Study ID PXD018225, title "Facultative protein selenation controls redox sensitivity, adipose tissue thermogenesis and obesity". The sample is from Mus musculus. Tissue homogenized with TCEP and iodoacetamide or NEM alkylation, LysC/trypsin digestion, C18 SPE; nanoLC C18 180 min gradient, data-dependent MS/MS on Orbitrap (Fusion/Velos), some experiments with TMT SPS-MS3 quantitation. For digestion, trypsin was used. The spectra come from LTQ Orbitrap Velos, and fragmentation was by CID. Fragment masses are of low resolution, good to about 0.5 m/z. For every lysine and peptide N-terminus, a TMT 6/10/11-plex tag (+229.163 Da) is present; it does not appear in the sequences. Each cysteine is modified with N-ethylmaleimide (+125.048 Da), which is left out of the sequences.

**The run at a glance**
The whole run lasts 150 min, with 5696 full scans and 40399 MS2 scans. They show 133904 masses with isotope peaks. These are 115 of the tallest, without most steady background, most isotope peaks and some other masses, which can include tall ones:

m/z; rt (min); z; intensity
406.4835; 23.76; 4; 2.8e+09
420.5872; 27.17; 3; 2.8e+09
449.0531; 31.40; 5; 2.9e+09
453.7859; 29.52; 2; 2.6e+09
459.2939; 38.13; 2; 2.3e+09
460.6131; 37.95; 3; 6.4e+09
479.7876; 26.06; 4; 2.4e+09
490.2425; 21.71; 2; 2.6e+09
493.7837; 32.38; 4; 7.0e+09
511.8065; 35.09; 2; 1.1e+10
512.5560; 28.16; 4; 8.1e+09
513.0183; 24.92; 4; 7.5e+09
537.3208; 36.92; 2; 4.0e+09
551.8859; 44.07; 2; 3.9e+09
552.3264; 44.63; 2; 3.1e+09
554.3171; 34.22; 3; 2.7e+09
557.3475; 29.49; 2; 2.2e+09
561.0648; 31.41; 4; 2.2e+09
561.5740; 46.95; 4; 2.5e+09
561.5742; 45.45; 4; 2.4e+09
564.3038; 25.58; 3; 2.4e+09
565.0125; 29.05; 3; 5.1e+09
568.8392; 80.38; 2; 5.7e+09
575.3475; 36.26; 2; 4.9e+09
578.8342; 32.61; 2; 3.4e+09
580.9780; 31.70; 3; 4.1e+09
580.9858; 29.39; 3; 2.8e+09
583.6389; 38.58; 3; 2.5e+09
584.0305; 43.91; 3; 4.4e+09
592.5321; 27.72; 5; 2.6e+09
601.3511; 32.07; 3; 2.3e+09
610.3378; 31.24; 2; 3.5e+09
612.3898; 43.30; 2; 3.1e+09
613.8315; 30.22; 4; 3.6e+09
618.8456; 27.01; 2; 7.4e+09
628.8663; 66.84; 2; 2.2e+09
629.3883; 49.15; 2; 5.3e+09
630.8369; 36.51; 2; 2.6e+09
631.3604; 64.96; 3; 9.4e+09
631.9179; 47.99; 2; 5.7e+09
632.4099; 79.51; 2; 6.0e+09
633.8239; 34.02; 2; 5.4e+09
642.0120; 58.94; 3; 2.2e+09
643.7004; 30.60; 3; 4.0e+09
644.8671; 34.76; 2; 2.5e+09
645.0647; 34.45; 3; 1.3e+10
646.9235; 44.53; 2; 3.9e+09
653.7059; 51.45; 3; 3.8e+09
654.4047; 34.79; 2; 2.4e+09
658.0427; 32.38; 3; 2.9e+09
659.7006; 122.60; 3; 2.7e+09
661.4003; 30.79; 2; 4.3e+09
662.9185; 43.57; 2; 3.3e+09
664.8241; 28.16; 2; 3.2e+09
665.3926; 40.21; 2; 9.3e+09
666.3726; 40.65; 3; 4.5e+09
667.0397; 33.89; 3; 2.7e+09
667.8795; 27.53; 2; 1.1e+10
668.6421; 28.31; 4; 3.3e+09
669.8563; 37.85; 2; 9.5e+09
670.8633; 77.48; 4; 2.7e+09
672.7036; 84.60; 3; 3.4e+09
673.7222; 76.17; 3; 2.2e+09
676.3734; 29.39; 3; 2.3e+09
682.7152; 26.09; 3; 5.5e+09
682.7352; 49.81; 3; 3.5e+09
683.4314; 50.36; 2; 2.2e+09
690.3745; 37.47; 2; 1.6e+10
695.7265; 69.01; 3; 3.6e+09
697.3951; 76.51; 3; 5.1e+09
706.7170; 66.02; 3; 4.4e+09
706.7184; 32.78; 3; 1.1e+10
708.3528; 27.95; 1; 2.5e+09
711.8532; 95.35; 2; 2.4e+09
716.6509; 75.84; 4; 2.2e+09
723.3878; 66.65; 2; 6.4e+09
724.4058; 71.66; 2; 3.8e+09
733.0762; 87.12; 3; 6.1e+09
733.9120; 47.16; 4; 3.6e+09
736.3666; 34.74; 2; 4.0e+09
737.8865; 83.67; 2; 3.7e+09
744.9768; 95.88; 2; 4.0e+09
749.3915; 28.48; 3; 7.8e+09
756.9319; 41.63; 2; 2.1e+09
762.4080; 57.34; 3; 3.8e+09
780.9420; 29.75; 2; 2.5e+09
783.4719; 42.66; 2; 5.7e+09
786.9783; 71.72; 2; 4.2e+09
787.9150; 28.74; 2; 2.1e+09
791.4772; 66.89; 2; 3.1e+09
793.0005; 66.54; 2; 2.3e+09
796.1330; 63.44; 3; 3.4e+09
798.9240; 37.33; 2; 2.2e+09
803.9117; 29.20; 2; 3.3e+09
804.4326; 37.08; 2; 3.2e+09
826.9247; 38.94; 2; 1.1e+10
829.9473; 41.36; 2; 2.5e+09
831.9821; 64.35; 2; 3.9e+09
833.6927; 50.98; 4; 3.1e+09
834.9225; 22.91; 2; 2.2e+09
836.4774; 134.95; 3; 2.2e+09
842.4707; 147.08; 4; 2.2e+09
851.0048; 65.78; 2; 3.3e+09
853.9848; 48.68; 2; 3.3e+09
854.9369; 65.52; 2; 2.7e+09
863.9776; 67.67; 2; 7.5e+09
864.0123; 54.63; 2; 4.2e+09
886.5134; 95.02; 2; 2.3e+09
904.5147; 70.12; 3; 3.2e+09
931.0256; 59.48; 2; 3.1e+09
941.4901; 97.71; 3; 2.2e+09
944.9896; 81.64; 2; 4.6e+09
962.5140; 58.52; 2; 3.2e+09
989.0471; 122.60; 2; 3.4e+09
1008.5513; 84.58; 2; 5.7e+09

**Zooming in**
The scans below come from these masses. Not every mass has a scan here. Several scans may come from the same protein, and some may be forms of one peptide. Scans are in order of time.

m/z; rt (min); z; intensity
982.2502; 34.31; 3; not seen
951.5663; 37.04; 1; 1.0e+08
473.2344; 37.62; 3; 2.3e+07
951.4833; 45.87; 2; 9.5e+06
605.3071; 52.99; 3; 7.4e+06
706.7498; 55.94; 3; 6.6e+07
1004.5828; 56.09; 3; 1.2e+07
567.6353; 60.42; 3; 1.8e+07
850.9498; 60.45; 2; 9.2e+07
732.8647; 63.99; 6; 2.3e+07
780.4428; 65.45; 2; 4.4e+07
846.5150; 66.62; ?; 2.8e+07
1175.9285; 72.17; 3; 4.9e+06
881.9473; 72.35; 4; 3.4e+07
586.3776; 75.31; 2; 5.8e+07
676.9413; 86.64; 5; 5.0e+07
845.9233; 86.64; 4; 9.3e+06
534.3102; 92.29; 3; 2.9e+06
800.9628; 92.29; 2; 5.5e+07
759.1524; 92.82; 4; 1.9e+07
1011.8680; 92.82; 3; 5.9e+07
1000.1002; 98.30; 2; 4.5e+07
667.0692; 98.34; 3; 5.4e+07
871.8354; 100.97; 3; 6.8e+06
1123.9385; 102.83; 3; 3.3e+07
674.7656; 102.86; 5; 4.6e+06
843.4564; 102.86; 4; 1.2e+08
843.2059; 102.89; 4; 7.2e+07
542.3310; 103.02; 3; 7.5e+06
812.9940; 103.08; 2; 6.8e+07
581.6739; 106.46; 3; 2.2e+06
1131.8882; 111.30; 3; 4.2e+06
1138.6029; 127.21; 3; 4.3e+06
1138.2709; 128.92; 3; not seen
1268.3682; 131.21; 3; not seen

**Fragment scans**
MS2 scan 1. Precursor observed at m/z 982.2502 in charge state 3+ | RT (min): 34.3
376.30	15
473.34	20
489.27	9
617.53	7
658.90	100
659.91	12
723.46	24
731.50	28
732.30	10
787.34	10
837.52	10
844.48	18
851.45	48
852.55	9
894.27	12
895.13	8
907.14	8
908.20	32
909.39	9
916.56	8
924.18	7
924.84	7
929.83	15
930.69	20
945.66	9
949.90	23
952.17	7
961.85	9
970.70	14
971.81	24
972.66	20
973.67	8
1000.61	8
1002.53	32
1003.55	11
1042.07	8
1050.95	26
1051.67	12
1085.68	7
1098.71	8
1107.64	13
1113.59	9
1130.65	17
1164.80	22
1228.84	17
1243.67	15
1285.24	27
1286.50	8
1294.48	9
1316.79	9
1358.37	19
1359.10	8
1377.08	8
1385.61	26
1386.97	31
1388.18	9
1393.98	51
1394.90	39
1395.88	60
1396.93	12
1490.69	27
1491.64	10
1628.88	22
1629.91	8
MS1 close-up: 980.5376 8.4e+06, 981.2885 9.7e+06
Possible peptides:
1. QKEKDEQQLQGTINQLK - firm, 99%
Protein: Early endosome antigen 1 (Eea1, Q8BL66)
Ion assignments: b5 2+ at 658.90 | b8 2+ at 851.45 | y7 at 1002.53 | b9 2+ at 908.20 | y4 at 731.50 | b16 2+ or y16-H2O 2+ at 1285.24 | y14 2+ or b12 2+ at 1050.95 | b6 2+ at 723.46 | y12 at 1628.88 | b14 2+ at 1164.80 | y6 2+ at 473.34 | y5 or b3 at 844.48 | y8 at 1130.65 | b15 2+ at 1228.84 | y9 at 1243.67 | y1 at 376.30 | b13 2+ at 1107.64 | y7 isotope at 1003.55 | y4 isotope at 732.30 | b7 2+ at 787.34 | y8-NH3 at 1113.59 | b5 at 1316.79 | y16 2+ at 1294.48 | y2 at 489.27 | y6 at 945.66 | y12 isotope at 1629.91 | b11 2+ at 1000.61 | b13-H2O 2+ at 1098.71 | y3 at 617.53

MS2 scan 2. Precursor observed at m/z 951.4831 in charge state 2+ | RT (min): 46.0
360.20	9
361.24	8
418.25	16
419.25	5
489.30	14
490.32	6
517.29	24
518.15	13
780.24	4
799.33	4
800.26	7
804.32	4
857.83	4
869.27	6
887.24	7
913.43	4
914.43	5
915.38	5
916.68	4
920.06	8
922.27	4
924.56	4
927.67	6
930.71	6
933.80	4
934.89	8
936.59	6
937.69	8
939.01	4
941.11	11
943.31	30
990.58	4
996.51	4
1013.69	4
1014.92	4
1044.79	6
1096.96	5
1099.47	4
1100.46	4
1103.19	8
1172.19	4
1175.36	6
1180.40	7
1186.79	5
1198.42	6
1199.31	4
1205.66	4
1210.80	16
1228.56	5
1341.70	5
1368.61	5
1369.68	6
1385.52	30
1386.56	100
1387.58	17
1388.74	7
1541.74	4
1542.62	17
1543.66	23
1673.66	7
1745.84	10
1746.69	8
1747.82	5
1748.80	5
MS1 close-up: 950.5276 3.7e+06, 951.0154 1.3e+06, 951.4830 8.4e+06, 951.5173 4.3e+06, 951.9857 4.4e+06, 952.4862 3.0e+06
Possible peptides:
1. MGVPNANWQLSDANR - firm, 99%
Protein: Phosphatidylinositol-3,5-bisphosphate 3-phosphatase MTMR6 (Mtmr6, Q8VE11)
Ion assignments: p-NH3 2+ at 943.31 | y12 at 1385.52 | b3 at 517.29 | b12 at 1542.62 | b2 at 418.25 | a3 at 489.30 | y3 at 360.20 | b1 at 361.24 | y12-NH3 at 1368.61 | b2 isotope at 419.25 | b6 at 799.33 | b7 at 913.43 | b8 at 1099.47 | y14 at 1541.74

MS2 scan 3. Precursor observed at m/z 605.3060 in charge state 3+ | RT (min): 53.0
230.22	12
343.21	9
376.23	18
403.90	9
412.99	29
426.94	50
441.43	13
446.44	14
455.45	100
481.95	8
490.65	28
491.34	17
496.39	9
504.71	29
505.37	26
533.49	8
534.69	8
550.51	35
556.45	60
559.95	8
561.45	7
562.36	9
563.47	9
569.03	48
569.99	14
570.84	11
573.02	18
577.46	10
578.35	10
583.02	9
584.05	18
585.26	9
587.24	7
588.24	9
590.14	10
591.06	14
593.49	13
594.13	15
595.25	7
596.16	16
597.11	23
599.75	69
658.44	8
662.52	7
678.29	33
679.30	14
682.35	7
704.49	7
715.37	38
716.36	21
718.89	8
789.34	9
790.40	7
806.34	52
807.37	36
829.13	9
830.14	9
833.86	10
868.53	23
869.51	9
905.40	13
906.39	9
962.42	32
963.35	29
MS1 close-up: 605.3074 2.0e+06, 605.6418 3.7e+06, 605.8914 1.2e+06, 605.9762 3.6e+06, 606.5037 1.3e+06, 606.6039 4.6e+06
Possible peptides:
1. LWADHGVQACFGR - good, 95%
Protein: Guanine nucleotide-binding protein G(i) subunit alpha-2 (Gnai2, P08752)
Ion assignments: b6 2+ at 455.45 | y6 at 806.34 | b5 2+ at 426.94 | b8 2+ at 569.03 | b4 at 715.37 | y9 2+ at 550.51 | y5 at 678.29 | y8 at 962.42 | b7 2+ at 504.71 | b4 isotope at 716.36 | y5 isotope at 679.30 | b6-H2O 2+ at 446.44 | y7 at 905.40 | y7 isotope at 906.39 | y6 2+ at 403.90 | b1 at 343.21 | b8-H2O 2+ at 559.95 | y8 2+ at 481.95

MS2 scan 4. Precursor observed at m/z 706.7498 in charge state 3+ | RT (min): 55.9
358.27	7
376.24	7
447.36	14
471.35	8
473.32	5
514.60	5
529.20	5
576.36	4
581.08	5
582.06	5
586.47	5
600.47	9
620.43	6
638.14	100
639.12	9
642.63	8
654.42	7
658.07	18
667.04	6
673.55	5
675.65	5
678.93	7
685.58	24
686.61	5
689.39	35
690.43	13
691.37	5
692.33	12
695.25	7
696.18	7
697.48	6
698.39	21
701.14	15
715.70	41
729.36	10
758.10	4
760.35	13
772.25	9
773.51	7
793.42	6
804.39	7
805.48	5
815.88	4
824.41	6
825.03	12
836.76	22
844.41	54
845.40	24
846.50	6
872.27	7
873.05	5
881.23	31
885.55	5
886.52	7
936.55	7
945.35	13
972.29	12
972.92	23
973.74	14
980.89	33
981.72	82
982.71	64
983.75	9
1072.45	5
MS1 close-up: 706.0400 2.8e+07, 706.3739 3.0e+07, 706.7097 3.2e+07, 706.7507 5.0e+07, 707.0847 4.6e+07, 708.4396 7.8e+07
Possible peptides:
1. QLEEDIKDLEAK - firm, 99%
Protein: Phosphatidylinositol-3,5-bisphosphate 3-phosphatase MTMR6 (Mtmr6, Q8VE11)
Ion assignments: y7 2+ at 638.14 | b5 at 844.41 | b8 2+ at 715.70 | y4 at 689.39 | y11 2+ at 881.23 | b5 isotope at 845.40 | b10 2+ at 836.76 | b7 2+ at 658.07 | y2 at 447.36 | y9 2+ at 760.35 | y4 isotope at 690.43 | b4 at 729.36 | b3 at 600.47 | b9 2+ at 772.25 | b2 at 471.35 | y1 at 376.24 | y5 at 804.39 | y10 2+ at 824.41 | y3 at 576.36

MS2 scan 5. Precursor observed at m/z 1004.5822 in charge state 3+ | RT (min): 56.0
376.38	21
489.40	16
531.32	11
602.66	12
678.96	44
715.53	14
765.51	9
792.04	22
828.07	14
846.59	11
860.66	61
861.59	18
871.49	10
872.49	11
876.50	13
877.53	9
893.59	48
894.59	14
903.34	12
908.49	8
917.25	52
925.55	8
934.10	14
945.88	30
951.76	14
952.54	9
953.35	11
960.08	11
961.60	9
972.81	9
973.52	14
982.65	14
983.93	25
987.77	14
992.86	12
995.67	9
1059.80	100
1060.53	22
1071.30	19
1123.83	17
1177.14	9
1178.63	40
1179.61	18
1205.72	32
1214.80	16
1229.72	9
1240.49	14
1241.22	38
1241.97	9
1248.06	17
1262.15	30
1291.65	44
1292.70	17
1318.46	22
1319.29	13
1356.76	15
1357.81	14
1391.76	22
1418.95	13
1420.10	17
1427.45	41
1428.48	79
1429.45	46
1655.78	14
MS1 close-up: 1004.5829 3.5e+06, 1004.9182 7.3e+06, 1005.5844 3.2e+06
Possible peptides:
1. SITPNEKQPEHLGLDQ[Deamidated]YIIK - fair, 80%
2. SITPNEKQPEHLGLDQYIIK with an M+1 precursor - speculative, 5%
The 1 Da shift has two readings: isotope or deamidation.
Protein: Calcium uptake protein 1, mitochondrial (Micu1, Q8VCX5)
Ion assignments (first sequence): b15 2+ at 1059.80 | b11 2+ at 860.66 | b12 2+ at 917.25 | y18 2+ at 1291.65 | b8 2+ at 678.96 | y17 2+ at 1241.22 | b17 2+ at 1205.72 | b13 2+ at 945.88 | b18 2+ at 1262.15 | b10 2+ at 792.04 | y1 at 376.38 | y14 2+ at 1071.30 | y2 at 489.40 | b8 at 1356.76 | y10 2+ at 715.53 | y12 at 1655.78 | b8 isotope at 1357.81 | y5-H2O at 876.50 | b3 at 531.32 | b6 at 871.49 | y4 at 765.51 | y5-H2O isotope at 877.53

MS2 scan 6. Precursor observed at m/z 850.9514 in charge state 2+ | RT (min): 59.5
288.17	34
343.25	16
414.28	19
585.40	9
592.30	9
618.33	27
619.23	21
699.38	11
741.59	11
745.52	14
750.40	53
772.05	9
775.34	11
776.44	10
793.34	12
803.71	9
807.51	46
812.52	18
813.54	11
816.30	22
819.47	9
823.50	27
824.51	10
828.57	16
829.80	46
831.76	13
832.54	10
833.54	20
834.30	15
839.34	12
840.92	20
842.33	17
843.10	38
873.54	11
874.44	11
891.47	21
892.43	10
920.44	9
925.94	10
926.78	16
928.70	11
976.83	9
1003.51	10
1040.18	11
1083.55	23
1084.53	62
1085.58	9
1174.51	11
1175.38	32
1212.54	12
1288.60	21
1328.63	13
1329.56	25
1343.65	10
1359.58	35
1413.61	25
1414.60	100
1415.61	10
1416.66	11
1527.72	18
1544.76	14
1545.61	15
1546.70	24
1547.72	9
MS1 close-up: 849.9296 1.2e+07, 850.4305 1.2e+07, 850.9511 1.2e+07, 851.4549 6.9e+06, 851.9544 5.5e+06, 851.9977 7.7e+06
Possible peptides:
1. IALGGVCDQSDIR - good, 90%
Protein: Lon protease homolog 2, peroxisomal (Lonp2, Q9DBN5)
Ion assignments: y2 at 288.17 | y5 at 618.33 | b11 at 1413.61 | b8 at 1083.55 | b2 at 414.28 | b1 at 343.25 | y10 at 1174.51

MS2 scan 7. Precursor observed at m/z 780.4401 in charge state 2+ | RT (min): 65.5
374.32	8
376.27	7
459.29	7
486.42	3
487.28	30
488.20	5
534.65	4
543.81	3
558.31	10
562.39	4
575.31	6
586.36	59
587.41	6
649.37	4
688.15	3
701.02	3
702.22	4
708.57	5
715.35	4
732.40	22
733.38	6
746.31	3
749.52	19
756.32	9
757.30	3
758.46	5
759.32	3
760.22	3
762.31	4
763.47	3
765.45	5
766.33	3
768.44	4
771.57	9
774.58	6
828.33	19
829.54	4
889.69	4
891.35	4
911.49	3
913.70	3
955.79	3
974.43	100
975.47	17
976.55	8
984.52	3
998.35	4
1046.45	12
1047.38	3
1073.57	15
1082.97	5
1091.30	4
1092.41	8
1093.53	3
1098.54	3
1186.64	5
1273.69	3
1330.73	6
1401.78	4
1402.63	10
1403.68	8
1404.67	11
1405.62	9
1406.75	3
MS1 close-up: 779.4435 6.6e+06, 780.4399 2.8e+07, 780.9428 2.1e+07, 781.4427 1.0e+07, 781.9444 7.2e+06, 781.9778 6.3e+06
Possible peptides:
1. GSLVPCSWK - firm, 99%
Protein: Glucosaminyl-phosphatidylinositol-acyltransferase PIGW (Pigw, Q8C398)
Ion assignments: y5 at 974.43 | b4 at 586.36 | b3 at 487.28 | y5 isotope at 975.47 | y6 at 1073.57 | a4 at 558.31 | p-H2O 2+ at 771.57 | b2 at 374.32 | y1 at 376.27 | a3 at 459.29 | b4 isotope at 587.41 | y7 at 1186.64 | b3 isotope at 488.20 | y3 at 649.37 | y2 at 562.39 | y8 at 1273.69 | b6 at 911.49

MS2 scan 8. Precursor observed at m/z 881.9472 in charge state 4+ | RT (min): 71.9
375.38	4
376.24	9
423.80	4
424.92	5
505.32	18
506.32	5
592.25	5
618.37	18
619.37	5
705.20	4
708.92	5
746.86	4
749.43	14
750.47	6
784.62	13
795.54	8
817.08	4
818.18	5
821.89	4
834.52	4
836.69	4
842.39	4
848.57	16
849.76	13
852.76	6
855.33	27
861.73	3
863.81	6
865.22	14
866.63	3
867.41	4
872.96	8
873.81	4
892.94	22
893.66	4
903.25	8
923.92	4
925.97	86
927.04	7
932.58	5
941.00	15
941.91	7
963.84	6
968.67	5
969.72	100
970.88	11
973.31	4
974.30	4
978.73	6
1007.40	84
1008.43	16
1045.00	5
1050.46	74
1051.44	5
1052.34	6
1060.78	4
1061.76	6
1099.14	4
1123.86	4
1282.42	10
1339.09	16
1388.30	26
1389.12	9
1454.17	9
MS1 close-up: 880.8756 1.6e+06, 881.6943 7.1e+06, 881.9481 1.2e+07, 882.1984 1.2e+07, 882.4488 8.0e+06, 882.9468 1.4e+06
Possible peptides:
1. RIPHIPGTLEDEEEEEDNDDIVMLEK with an M+1 precursor - fair, 80%
2. RIPHIPGTLEDEEEEEDN[Deamidated]DDIVMLEK - speculative, 10%
The 1 Da shift has two readings: isotope or deamidation.
Protein: Lon protease homolog 2, peroxisomal (Lonp2, Q9DBN5)
Ion assignments (first sequence): b23 3+ at 969.72 | b22 3+ at 925.97 | b24 3+ at 1007.40 | b25 3+ at 1050.46 | b20 3+ at 855.33 | b22 2+ at 1388.30 | b21 3+ at 892.94 | y2 at 505.32 | y3 at 618.37 | y5 at 848.57 | b21 2+ at 1339.09 | y4 at 749.43 | y1 at 376.24 | b23 2+ at 1454.17 | y4 isotope at 750.47 | y3 isotope at 619.37 | y2 isotope at 506.32 | y5 2+ at 424.92 | b5 2+ at 423.80 | y4 2+ at 375.38

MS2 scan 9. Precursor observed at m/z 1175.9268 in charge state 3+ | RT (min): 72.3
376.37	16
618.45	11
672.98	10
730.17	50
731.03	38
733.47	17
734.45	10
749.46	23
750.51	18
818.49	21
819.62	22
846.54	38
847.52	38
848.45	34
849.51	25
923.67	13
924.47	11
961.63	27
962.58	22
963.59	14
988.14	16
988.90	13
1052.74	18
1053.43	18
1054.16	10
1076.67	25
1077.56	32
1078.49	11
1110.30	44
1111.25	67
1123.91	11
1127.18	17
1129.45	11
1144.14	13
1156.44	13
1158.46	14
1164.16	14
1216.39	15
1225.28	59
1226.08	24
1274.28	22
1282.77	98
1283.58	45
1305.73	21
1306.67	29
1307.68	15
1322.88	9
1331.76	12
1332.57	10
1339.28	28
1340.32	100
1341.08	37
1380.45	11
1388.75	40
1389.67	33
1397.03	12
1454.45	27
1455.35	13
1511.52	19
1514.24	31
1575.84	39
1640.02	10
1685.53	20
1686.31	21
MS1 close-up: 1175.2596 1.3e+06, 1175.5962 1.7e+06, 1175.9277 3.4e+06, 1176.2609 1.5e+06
Possible peptides:
1. RIPHIPGTLEDEEEEEDN[Deamidated]DDIVMLEK with an M+1 precursor - good, 90%
Protein: Lon protease homolog 2, peroxisomal (Lonp2, Q9DBN5)
Ion assignments: y21 2+ at 1340.32 | b20 2+ at 1282.77 | b19 2+ at 1225.28 | b11 2+ at 730.17 | b17 2+ at 1110.30 | b22 2+ at 1388.75 | b5 at 846.54 | y9 at 1306.67 | b21 2+ at 1339.28 | y6 at 961.63 | b23 2+ at 1454.45 | y7 at 1076.67 | y4 at 749.46 | b16 2+ at 1052.74 | b4 at 733.47 | b15 2+ at 988.14 | y1 at 376.37 | y9 isotope at 1307.68 | y17 2+ at 1156.44 | b14 2+ at 923.67 | y22 2+ at 1397.03 | y3 at 618.45 | b4 isotope at 734.45

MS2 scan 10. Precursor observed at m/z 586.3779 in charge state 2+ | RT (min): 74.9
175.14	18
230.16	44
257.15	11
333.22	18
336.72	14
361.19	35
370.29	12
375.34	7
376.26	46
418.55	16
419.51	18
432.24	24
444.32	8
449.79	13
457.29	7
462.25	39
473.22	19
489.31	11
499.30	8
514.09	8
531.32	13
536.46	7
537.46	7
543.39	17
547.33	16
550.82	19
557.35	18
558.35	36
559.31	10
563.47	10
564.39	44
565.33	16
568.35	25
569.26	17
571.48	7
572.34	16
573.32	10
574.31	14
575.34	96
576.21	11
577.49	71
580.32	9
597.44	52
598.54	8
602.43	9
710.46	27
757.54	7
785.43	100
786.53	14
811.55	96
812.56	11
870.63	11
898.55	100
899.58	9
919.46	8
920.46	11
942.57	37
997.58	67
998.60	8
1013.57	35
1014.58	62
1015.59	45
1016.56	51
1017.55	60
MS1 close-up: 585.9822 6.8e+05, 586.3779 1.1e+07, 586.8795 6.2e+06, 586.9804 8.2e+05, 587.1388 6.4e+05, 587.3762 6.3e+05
Possible peptides:
1. MTIPLLVR - firm, 99%
Protein: Lon protease homolog 2, peroxisomal (Lonp2, Q9DBN5)
Ion assignments: b6 at 898.55 | b5 at 785.43 | b3 at 575.34 | y7 at 811.55 | p-H2O 2+ at 577.49 | b7 at 997.58 | y5 at 597.44 | b2 at 462.25 | b1 at 361.19 | y6 at 710.46 | a1 at 333.22 | b3-H2O at 557.35 | y1 at 175.14 | a3 at 547.33 | b5 isotope at 786.53 | y3-NH3 at 370.29 | b3 isotope at 576.21 | y2-NH3 at 257.15 | y7 isotope at 812.56 | b6 isotope at 899.58 | y5 isotope at 598.54 | b7 isotope at 998.60 | b2-H2O at 444.32 | a5 at 757.54

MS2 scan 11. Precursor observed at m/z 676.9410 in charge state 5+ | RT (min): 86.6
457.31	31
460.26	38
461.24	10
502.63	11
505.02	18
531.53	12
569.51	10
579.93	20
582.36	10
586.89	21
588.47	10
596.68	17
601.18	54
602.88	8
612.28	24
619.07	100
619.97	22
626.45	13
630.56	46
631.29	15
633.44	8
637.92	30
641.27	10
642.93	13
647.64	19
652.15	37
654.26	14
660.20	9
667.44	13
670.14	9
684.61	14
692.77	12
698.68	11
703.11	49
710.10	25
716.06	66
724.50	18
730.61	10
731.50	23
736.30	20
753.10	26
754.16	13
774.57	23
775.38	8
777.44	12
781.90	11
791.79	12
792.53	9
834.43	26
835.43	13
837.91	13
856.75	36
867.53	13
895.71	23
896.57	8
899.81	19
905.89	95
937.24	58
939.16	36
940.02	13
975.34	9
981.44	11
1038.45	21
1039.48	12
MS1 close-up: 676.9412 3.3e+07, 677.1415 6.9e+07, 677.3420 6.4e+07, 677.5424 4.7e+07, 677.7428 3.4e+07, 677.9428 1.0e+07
Possible peptides:
1. INPLFGHLDMHSGGQSGPMHGFGFGLPTSR - firm, 99%
Protein: Branched-chain alpha-ketoacid dehydrogenase kinase (Bckdk, O55028)
Ion assignments: b9 2+ at 619.07 | y21 3+ at 716.06 | y6 at 630.56 | y4 at 460.26 | y19 2+ at 939.16 | y25 3+ at 856.75 | b2 at 457.31 | b11 2+ at 753.10 | y8 at 834.43 | y15 2+ at 774.57 | y18 2+ at 895.71 | b7 2+ at 505.02 | b10 2+ at 684.61 | y8 isotope at 835.43 | b4 at 667.44 | y7 at 777.44 | y9 at 981.44 | y4 isotope at 461.24

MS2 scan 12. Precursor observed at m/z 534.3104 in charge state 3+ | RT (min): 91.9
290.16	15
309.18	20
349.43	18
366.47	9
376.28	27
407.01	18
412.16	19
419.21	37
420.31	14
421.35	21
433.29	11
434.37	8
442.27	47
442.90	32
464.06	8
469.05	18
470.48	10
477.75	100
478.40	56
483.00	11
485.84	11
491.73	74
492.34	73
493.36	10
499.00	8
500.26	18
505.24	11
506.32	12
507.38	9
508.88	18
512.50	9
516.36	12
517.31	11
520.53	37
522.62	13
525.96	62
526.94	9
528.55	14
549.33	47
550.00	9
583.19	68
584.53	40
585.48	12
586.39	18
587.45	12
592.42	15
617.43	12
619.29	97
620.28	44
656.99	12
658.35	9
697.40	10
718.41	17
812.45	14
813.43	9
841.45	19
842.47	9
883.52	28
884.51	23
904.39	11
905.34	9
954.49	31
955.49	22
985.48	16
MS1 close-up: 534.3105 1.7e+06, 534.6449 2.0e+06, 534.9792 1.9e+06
Possible peptides:
1. LQILDAVSLEDR - firm, 99%
Protein: Lon protease homolog 2, peroxisomal (Lonp2, Q9DBN5)
Ion assignments: y5 at 619.29 | b7 2+ at 491.73 | b6 2+ at 442.27 | y5 isotope at 620.28 | b3 at 584.53 | y3 at 419.21 | b6 at 883.52 | y6 at 718.41 | y2 at 290.16 | p-H2O 3+ at 528.55 | b5 at 812.45 | y3 isotope at 420.31 | b3 isotope at 585.48 | y8 at 904.39 | b4 at 697.40 | b5 isotope at 813.43

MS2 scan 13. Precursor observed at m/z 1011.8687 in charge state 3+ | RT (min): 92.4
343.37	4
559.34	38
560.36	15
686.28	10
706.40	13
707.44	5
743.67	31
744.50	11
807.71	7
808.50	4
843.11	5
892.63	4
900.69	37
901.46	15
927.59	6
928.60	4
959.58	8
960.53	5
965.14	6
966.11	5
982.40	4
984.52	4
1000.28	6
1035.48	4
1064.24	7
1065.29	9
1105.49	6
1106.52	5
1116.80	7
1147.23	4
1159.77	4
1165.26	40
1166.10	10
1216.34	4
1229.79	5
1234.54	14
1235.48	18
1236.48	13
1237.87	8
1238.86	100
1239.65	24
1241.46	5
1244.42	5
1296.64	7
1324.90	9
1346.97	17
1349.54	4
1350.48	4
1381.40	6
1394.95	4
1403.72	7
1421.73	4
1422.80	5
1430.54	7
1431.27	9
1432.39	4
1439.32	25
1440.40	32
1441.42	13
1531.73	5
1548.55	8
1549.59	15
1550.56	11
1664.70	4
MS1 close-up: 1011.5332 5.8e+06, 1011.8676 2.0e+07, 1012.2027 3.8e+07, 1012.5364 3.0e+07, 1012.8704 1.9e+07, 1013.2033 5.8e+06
Possible peptides:
1. LTDFPPIKDQADEAQYCQLVR - firm, 99%
Protein: Branched-chain alpha-ketoacid dehydrogenase kinase (Bckdk, O55028)
Ion assignments: b3 at 559.34 | b12 2+ or b6 at 900.69 | b9 2+ or y5 at 743.67 | b3 isotope at 560.36 | y9 at 1234.54 | b4 at 706.40 | b8 2+ at 686.28 | y18 2+ at 1237.87 | y12 at 1548.55 | b20 2+ at 1430.54 | b10 2+ at 807.71 | y11-NH3 at 1403.72 | b13 2+ at 965.14 | y8 at 1105.49 | y12-NH3 at 1531.73 | b4 isotope at 707.44 | b11 2+ at 843.11 | b1 at 343.37 | y10 at 1349.54 | y10 isotope at 1350.48

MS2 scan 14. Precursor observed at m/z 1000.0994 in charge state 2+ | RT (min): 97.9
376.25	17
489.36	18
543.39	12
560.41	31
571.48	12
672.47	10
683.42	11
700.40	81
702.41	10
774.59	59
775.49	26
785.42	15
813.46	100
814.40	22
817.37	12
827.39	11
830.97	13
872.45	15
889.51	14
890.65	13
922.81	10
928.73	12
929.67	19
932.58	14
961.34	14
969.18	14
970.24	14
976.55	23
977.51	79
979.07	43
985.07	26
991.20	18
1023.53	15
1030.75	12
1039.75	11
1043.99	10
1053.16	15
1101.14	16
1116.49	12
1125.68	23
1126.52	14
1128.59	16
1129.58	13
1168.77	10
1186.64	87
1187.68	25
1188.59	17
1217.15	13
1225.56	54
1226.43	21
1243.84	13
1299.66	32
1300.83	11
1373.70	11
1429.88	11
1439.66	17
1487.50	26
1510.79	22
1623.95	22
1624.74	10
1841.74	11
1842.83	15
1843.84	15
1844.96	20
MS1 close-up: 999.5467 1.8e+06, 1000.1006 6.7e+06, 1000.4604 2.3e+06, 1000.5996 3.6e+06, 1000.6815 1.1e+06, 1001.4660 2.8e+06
Possible peptides:
1. GGNLELPLSDTLAIK - firm, 99%
Protein: ATP-binding cassette sub-family D member 2 (Abcd2, Q61285)
Ion assignments: b6 at 813.46 | y9 at 1186.64 | b5 at 700.40 | y5 at 774.59 | b10 at 1225.56 | y10 at 1299.66 | y3 at 560.41 | y5 isotope at 775.49 | y9 isotope at 1187.68 | y7 at 976.55 | b13 at 1510.79 | b6 isotope at 814.40 | b14 at 1623.95 | b10 isotope at 1226.43 | p-H2O 2+ at 991.20 | y2 at 489.36 | b12 at 1439.66 | y1 at 376.25 | a6 at 785.42 | b8 at 1023.53 | y6-NH3 at 872.45 | y6 at 889.51 | y3-NH3 or a4 at 543.39 | b5-NH3 at 683.42 | y10 isotope at 1300.83 | a5 at 672.47

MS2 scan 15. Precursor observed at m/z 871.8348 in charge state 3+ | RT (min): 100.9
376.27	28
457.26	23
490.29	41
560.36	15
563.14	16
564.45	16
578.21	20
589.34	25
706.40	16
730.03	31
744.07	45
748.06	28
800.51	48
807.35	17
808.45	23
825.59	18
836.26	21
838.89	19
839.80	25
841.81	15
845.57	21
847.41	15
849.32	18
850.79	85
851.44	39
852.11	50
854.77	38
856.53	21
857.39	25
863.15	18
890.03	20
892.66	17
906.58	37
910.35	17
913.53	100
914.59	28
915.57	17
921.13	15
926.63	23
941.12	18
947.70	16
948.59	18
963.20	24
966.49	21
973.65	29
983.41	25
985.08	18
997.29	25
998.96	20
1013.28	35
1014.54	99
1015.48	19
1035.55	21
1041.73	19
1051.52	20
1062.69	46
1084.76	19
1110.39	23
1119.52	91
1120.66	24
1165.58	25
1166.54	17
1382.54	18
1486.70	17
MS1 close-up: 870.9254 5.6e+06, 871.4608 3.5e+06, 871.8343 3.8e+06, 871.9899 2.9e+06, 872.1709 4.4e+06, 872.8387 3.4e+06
Possible peptides:
1. FLPGYVGGVQE[Dehydrated]GAITPAGVVNK - good, 85%
2. other - speculative, 15%
Protein: 7-dehydrocholesterol reductase (Dhcr7, O88455)
Ion assignments: y7 at 913.53 | y8 at 1014.54 | b15 2+ at 850.79 | b14 2+ at 800.51 | y20 2+ or b20 2+ at 1062.69 | b13 2+ at 744.07 | y2 or b2 at 490.29 | y16 2+ at 854.77 | b6 at 906.58 | b19 2+ at 1013.28 | y1 at 376.27 | y7 isotope at 914.59 | y13 2+ at 748.06 | y3 at 589.34 | y7 2+ at 457.26 | y16-H2O 2+ at 845.57 | y8 isotope at 1015.48 | b5 at 807.35 | b13 at 1486.70 | y9 2+ at 564.45

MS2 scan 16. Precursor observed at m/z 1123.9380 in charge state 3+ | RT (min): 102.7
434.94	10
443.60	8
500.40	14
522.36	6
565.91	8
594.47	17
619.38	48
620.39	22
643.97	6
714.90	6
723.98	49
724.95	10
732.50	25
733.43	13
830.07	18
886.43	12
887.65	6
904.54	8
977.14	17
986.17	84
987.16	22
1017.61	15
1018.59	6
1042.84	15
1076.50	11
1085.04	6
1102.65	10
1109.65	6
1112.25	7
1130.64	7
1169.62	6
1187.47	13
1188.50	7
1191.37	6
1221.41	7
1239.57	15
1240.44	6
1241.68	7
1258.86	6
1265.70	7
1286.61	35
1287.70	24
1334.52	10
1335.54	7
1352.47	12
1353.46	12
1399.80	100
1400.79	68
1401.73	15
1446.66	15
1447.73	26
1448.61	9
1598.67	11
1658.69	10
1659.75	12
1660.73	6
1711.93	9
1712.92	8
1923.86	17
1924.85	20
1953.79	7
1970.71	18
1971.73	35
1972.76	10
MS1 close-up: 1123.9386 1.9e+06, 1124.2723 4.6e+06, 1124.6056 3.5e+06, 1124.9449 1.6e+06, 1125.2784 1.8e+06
Possible peptides:
1. GTSLQSTILGVIPNTPDPASDTQDLPPLHR - firm, 99%
Protein: Lon protease homolog 2, peroxisomal (Lonp2, Q9DBN5)
Ion assignments: b12 at 1399.80 | y18 2+ at 986.17 | b12 isotope at 1400.79 | y13 2+ at 723.98 | y5 at 619.38 | b11 at 1286.61 | y6 at 732.50 | b11 isotope at 1287.70 | y5 isotope at 620.39 | b17 isotope at 1924.85 | y18 at 1970.71 | y15 2+ at 830.07 | b17 at 1923.86 | y18-H2O 2+ at 977.14 | b10 2+ at 594.47 | y13 at 1446.66 | b8 at 1017.61 | y19 2+ at 1042.84 | y6 isotope at 733.43 | b10 at 1187.47 | y15 isotope at 1659.75 | b7-H2O at 886.43 | y9 at 1076.50 | b29 2+ at 1598.67 | y15 at 1658.69 | a9 at 1102.65 | b15 at 1711.93 | b15 isotope at 1712.92 | b9 2+ at 565.91 | b7 at 904.54 | b9 at 1130.64 | b10 isotope at 1188.50 | y18-NH3 at 1953.79 | b8 isotope at 1018.59 | b10-H2O at 1169.62 | y4 at 522.36 | y10 at 1191.37 | b11 2+ at 643.97

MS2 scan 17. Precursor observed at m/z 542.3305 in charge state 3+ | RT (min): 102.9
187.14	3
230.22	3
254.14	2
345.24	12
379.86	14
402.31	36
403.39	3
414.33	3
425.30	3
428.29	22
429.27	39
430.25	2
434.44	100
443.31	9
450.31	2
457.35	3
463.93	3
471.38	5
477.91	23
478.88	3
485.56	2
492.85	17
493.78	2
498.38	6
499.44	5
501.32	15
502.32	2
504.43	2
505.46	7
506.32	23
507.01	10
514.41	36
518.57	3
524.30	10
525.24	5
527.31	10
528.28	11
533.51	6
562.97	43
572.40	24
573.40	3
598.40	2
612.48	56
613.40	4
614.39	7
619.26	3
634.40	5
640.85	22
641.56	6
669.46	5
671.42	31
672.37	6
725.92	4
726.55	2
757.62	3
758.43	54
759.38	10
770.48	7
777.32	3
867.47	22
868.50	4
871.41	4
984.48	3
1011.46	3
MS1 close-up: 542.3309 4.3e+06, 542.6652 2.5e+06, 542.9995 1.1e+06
Possible peptides:
1. GVSVWPVGLVGGLR - firm, 99%
Protein: Galactosylgalactosylxylosylprotein 3-beta-glucuronosyltransferase 3 (B3gat3, P58158)
Ion assignments: y9 2+ at 434.44 | b10 2+ at 612.48 | b5 at 758.43 | b9 2+ at 562.97 | y4 at 402.31 | y7 at 671.42 | b4 at 572.40 | b7 2+ at 477.91 | b8 2+ at 506.32 | b6 2+ at 428.29 | y9 at 867.47 | b11 2+ at 640.85 | y5 at 501.32 | b5 2+ at 379.86 | y3 at 345.24 | b5 isotope at 759.38 | y10 2+ at 527.31 | y6 at 614.39 | y8 at 770.48 | y7 isotope at 672.37 | b12 2+ at 669.46 | y9 isotope at 868.50 | b13 2+ at 725.92 | y4 isotope at 403.39 | b4 isotope at 573.40 | y5 isotope at 502.32

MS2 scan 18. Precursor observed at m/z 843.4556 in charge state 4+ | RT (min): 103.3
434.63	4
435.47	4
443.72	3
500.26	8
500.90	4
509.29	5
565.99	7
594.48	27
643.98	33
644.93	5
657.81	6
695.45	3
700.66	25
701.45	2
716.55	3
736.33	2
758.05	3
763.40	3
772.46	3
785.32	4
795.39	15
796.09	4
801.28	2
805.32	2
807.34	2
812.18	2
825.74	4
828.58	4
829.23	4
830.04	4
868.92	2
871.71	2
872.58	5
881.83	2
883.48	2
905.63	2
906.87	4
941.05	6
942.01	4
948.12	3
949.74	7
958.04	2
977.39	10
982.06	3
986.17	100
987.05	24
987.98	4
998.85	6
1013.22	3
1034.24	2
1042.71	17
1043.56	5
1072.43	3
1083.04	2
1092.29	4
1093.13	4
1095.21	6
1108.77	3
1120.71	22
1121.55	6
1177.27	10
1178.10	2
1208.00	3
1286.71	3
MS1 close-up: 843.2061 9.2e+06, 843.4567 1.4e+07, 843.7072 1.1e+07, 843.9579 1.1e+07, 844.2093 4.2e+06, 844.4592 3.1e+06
Possible peptides:
1. GTSLQSTILGVIPNTPDPASDTQDLPPLHR with an M+1 precursor - tentative, 60%
2. other - tentative, 40%
Protein: Lon protease homolog 2, peroxisomal (Lonp2, Q9DBN5), if the peptide is right
Ion assignments: y18 2+ at 986.17 | b11 2+ at 643.98 | b10 2+ at 594.48 | b12 2+ at 700.66 | y21 2+ at 1120.71 | y19 2+ at 1042.71 | y18-H2O 2+ or y18-NH3 2+ at 977.39 | y22 2+ at 1177.27 | y20 2+ at 1092.29 | y15 2+ at 830.04 | b5 at 716.55 | b11 at 1286.71

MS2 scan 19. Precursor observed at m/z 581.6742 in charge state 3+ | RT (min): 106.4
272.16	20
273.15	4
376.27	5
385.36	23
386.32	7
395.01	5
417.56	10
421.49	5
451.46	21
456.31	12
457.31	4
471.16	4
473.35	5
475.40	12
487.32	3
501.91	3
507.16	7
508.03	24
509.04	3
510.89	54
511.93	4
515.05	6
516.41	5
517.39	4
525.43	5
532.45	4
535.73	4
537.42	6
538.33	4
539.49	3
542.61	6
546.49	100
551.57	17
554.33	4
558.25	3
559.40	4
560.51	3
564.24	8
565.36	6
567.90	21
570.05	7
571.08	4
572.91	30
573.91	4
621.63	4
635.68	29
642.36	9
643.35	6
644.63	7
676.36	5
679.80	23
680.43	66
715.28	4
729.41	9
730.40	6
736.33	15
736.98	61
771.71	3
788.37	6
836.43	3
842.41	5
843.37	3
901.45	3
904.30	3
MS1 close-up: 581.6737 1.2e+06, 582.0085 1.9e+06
Possible peptides:
1. SSPSSLILSWAIPR - tentative, 45%
2. SSPSSLILSWALPR - tentative, 45%
The I/L forms fit the peaks equally well.
Protein: Ephrin type-B receptor 4 (Ephb4, P54761)
Ion assignments (first sequence): b8 2+ at 508.03 | y3 at 385.36 | b11 2+ at 679.80 | b7 2+ at 451.46 | y2 at 272.16 | b9 2+ at 551.57 | b12 2+ at 736.33 | y4 at 456.31 | y5 at 642.36 | y6 at 729.41 | b6 at 788.37 | a2 at 376.27 | y7 at 842.41 | a3 at 473.35 | y4 isotope at 457.31 | y7 isotope at 843.37 | b7 at 901.45

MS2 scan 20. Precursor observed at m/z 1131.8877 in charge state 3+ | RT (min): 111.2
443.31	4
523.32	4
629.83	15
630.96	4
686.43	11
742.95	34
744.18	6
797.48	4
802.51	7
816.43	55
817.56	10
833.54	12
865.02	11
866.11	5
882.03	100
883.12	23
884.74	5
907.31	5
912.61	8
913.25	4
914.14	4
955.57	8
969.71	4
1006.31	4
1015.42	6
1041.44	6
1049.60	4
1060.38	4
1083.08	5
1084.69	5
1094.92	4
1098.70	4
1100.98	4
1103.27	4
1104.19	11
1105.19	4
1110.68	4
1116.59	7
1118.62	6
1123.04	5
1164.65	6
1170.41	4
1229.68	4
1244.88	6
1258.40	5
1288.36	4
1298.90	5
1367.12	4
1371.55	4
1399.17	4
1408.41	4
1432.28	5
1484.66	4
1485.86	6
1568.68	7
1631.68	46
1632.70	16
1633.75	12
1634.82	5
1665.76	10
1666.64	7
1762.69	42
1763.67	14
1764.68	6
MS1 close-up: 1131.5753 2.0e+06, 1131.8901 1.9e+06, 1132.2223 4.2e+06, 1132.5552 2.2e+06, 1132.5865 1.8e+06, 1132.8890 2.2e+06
Possible peptides:
1. RTPADDEEDILFPPPTLTDEDFSPFGSR - good, 90%
Protein: WASH complex subunit 2 (Washc2, Q6PGL7)
Ion assignments: y16 2+ at 882.03 | b12 2+ at 816.43 | b12 at 1631.68 | y16 at 1762.69 | b11 2+ at 742.95 | b12 isotope at 1632.70 | b9 2+ at 629.83 | y16 isotope at 1763.67 | y15 2+ at 833.54 | b13 2+ at 865.02 | b10 2+ at 686.43 | y15 at 1665.76 | y17 2+ at 955.57 | y15 isotope at 1666.64 | y14 at 1568.68 | y9 at 1041.44 | b9 at 1258.40 | b11 at 1484.66 | y7 at 797.48 | b10 at 1371.55 | b6 2+ at 443.31

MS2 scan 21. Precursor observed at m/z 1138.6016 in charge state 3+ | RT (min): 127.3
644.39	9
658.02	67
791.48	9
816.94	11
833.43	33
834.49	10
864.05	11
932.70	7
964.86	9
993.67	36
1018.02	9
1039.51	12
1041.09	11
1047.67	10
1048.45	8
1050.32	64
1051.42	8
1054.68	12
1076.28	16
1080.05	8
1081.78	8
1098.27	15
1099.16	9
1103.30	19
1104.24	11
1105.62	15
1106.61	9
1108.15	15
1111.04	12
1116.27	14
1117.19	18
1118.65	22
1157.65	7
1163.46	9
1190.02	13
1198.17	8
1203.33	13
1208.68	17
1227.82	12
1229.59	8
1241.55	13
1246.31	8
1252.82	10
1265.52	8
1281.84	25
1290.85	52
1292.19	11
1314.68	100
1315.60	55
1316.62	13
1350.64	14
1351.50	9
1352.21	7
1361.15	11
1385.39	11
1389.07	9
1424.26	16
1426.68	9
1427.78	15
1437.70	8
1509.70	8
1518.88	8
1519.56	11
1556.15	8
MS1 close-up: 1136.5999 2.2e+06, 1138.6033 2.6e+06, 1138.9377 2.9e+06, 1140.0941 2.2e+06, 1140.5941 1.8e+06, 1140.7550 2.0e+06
Possible peptides:
1. TSLLFEDDAESGSSLFGLPPTSVPSATTK with an M+1 precursor - good, 90%
Protein: WASH complex subunit 2 (Washc2, Q6PGL7)
Ion assignments: y11 at 1314.68 | y11 2+ at 658.02 | b18 2+ at 1050.32 | y11 isotope at 1315.60 | b23 2+ at 1290.85 | b17 2+ at 993.67 | y6 at 833.43 | b23-H2O 2+ at 1281.84 | y12 at 1427.78 | b10 at 1350.64 | b22 2+ at 1241.55 | y22 2+ at 1190.02 | b18-H2O 2+ at 1041.09 | y25 2+ at 1385.39 | b28 2+ at 1519.56 | y14 2+ at 816.94 | y6 isotope at 834.49 | b4 at 644.39 | b10 isotope at 1351.50 | b16 2+ at 964.86 | b5 at 791.48 | b11 at 1437.70 | y7 at 932.70

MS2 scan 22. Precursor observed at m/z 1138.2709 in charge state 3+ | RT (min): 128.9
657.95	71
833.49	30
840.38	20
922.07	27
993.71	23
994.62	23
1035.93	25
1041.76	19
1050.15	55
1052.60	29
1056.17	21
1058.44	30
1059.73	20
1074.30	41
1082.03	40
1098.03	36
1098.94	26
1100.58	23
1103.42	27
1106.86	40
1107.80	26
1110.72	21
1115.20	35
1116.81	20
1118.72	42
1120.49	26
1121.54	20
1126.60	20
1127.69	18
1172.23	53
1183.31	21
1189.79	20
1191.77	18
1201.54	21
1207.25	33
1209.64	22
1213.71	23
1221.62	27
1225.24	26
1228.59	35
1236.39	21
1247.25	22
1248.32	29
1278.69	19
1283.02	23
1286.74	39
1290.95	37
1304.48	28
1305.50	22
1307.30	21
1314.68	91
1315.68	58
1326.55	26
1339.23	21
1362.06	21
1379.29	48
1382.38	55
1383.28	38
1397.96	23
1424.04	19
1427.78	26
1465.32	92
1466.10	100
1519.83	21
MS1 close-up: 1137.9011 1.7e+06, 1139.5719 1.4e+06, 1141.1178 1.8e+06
Possible peptides:
1. TSLLFEDDAESGSSLFGLPPTSVPSATTK - good, 90%
Protein: WASH complex subunit 2 (Washc2, Q6PGL7)
Ion assignments: y11 at 1314.68 | y11 2+ at 657.95 | y11 isotope at 1315.68 | b18 2+ at 1050.15 | b23 2+ at 1290.95 | y6 at 833.49 | b9 at 1221.62 | y12 at 1427.78 | y9 at 1120.49 | b17 2+ at 993.71 | y23 2+ at 1247.25 | b24 2+ at 1339.23 | y22 2+ at 1189.79 | y9 isotope at 1121.54

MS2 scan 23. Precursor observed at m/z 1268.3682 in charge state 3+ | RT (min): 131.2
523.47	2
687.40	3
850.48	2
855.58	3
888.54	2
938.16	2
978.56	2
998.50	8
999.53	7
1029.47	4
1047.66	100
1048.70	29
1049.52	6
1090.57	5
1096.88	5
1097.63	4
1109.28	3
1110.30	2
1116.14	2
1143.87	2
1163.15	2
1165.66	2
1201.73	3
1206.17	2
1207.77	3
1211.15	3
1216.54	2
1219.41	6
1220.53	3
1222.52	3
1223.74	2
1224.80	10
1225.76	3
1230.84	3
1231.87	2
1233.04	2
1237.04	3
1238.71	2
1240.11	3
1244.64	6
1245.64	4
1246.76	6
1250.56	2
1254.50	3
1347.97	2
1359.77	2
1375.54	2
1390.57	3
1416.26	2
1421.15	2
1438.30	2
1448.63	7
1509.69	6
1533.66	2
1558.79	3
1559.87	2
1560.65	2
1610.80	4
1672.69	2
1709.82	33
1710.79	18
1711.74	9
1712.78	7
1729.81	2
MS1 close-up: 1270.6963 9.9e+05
Possible peptides:
1. MNIVPIVNTNDAVVPPAEPNSDLQ[Deamidated]GVNVISVK - speculative, 35%
2. MNIVPIVNTNDAVVPPAEPN[Deamidated]SDLQGVNVISVK - speculative, 35%
3. MNIVPIVNTNDAVVPPAEPNSDLQGVN[Deamidated]VISVK - speculative, 10%
4. other - speculative, 20%
These differ only in where the modification sits.
Protein: Delta-1-pyrroline-5-carboxylate synthase (Aldh18a1, Q9Z110), if the peptide is right
Ion assignments (first sequence): y18 2+ at 1047.66 | b14 at 1709.82 | b14 isotope at 1710.79 | b13 at 1610.80 | b4 at 687.40 | b21 2+ at 1201.73 | y28 2+ at 1558.79 | b7-H2O at 978.56 | y6 at 888.54

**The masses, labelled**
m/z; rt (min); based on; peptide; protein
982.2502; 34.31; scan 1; QKEKDEQQLQGTINQLK; Eea1
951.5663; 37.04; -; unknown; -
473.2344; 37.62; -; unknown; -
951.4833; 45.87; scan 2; MGVPNANWQLSDANR; Mtmr6
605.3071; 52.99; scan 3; LWADHGVQACFGR; Gnai2
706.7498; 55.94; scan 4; QLEEDIKDLEAK; Mtmr6
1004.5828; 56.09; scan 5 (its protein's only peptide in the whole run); SITPNEKQPEHLGLDQ[Deamidated]YIIK (uncertain); Micu1 (rests on one peptide)
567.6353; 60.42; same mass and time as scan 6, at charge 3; IALGGVCDQSDIR; Lonp2
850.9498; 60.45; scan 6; IALGGVCDQSDIR; Lonp2
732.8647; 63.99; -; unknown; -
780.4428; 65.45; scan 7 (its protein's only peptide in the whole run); GSLVPCSWK; Pigw (rests on one peptide)
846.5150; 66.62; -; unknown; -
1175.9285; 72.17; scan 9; RIPHIPGTLEDEEEEEDN[Deamidated]DDIVMLEK with an M+1 precursor; Lonp2
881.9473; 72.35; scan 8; RIPHIPGTLEDEEEEEDNDDIVMLEK with an M+1 precursor (uncertain); Lonp2
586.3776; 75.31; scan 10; MTIPLLVR; Lonp2
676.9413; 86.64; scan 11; INPLFGHLDMHSGGQSGPMHGFGFGLPTSR; Bckdk
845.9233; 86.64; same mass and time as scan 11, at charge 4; INPLFGHLDMHSGGQSGPMHGFGFGLPTSR; Bckdk
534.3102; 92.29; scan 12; LQILDAVSLEDR; Lonp2
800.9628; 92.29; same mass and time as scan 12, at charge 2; LQILDAVSLEDR; Lonp2
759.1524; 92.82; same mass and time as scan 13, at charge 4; LTDFPPIKDQADEAQYCQLVR; Bckdk
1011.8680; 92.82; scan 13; LTDFPPIKDQADEAQYCQLVR; Bckdk
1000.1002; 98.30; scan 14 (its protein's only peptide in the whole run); GGNLELPLSDTLAIK; Abcd2 (rests on one peptide)
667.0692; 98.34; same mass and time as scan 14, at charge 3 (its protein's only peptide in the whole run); GGNLELPLSDTLAIK; Abcd2 (rests on one peptide)
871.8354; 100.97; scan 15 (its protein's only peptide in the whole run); FLPGYVGGVQE[Dehydrated]GAITPAGVVNK; Dhcr7 (rests on one peptide)
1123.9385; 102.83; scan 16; GTSLQSTILGVIPNTPDPASDTQDLPPLHR; Lonp2
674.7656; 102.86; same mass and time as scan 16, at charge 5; GTSLQSTILGVIPNTPDPASDTQDLPPLHR; Lonp2
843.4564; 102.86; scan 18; GTSLQSTILGVIPNTPDPASDTQDLPPLHR with an M+1 precursor (uncertain); Lonp2, if the peptide is right
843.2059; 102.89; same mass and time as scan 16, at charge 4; GTSLQSTILGVIPNTPDPASDTQDLPPLHR; Lonp2
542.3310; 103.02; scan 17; GVSVWPVGLVGGLR; B3gat3
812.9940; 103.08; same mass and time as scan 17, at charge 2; GVSVWPVGLVGGLR; B3gat3
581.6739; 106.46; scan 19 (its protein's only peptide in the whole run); SSPSSLILSWAIPR (I or L uncertain); Ephb4 (rests on one peptide)
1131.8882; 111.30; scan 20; RTPADDEEDILFPPPTLTDEDFSPFGSR; Washc2
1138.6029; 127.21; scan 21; TSLLFEDDAESGSSLFGLPPTSVPSATTK with an M+1 precursor; Washc2
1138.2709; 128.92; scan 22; TSLLFEDDAESGSSLFGLPPTSVPSATTK; Washc2
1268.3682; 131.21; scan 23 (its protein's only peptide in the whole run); MNIVPIVNTNDAVVPPAEPNSDLQ[Deamidated]GVNVISVK (only a guess); Aldh18a1, if the peptide is right (rests on one peptide)

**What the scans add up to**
- Scans 2 and 4: 2 peptides of Phosphatidylinositol-3,5-bisphosphate 3-phosphatase MTMR6 (Mtmr6, Q8VE11). These scans cover residues 137-151 and 525-536 of its 617 residues.
- Scans 6, 8, 9, 10, 12 and 16: 5 peptides of Lon protease homolog 2, peroxisomal (Lonp2, Q9DBN5). These scans cover residues 49-78, 199-210, 213-220, 250-275 and 399-411 of its 852 residues. Scan 18 may belong here too.
- Scans 11 and 13: 2 peptides of Branched-chain alpha-ketoacid dehydrogenase kinase (Bckdk, O55028). These scans cover residues 136-156 and 345-374 of its 412 residues.
- Scans 20, 21 and 22: 2 peptides of WASH complex subunit 2 (Washc2, Q6PGL7). These scans cover residues 321-348 and 683-711 of its 1334 residues.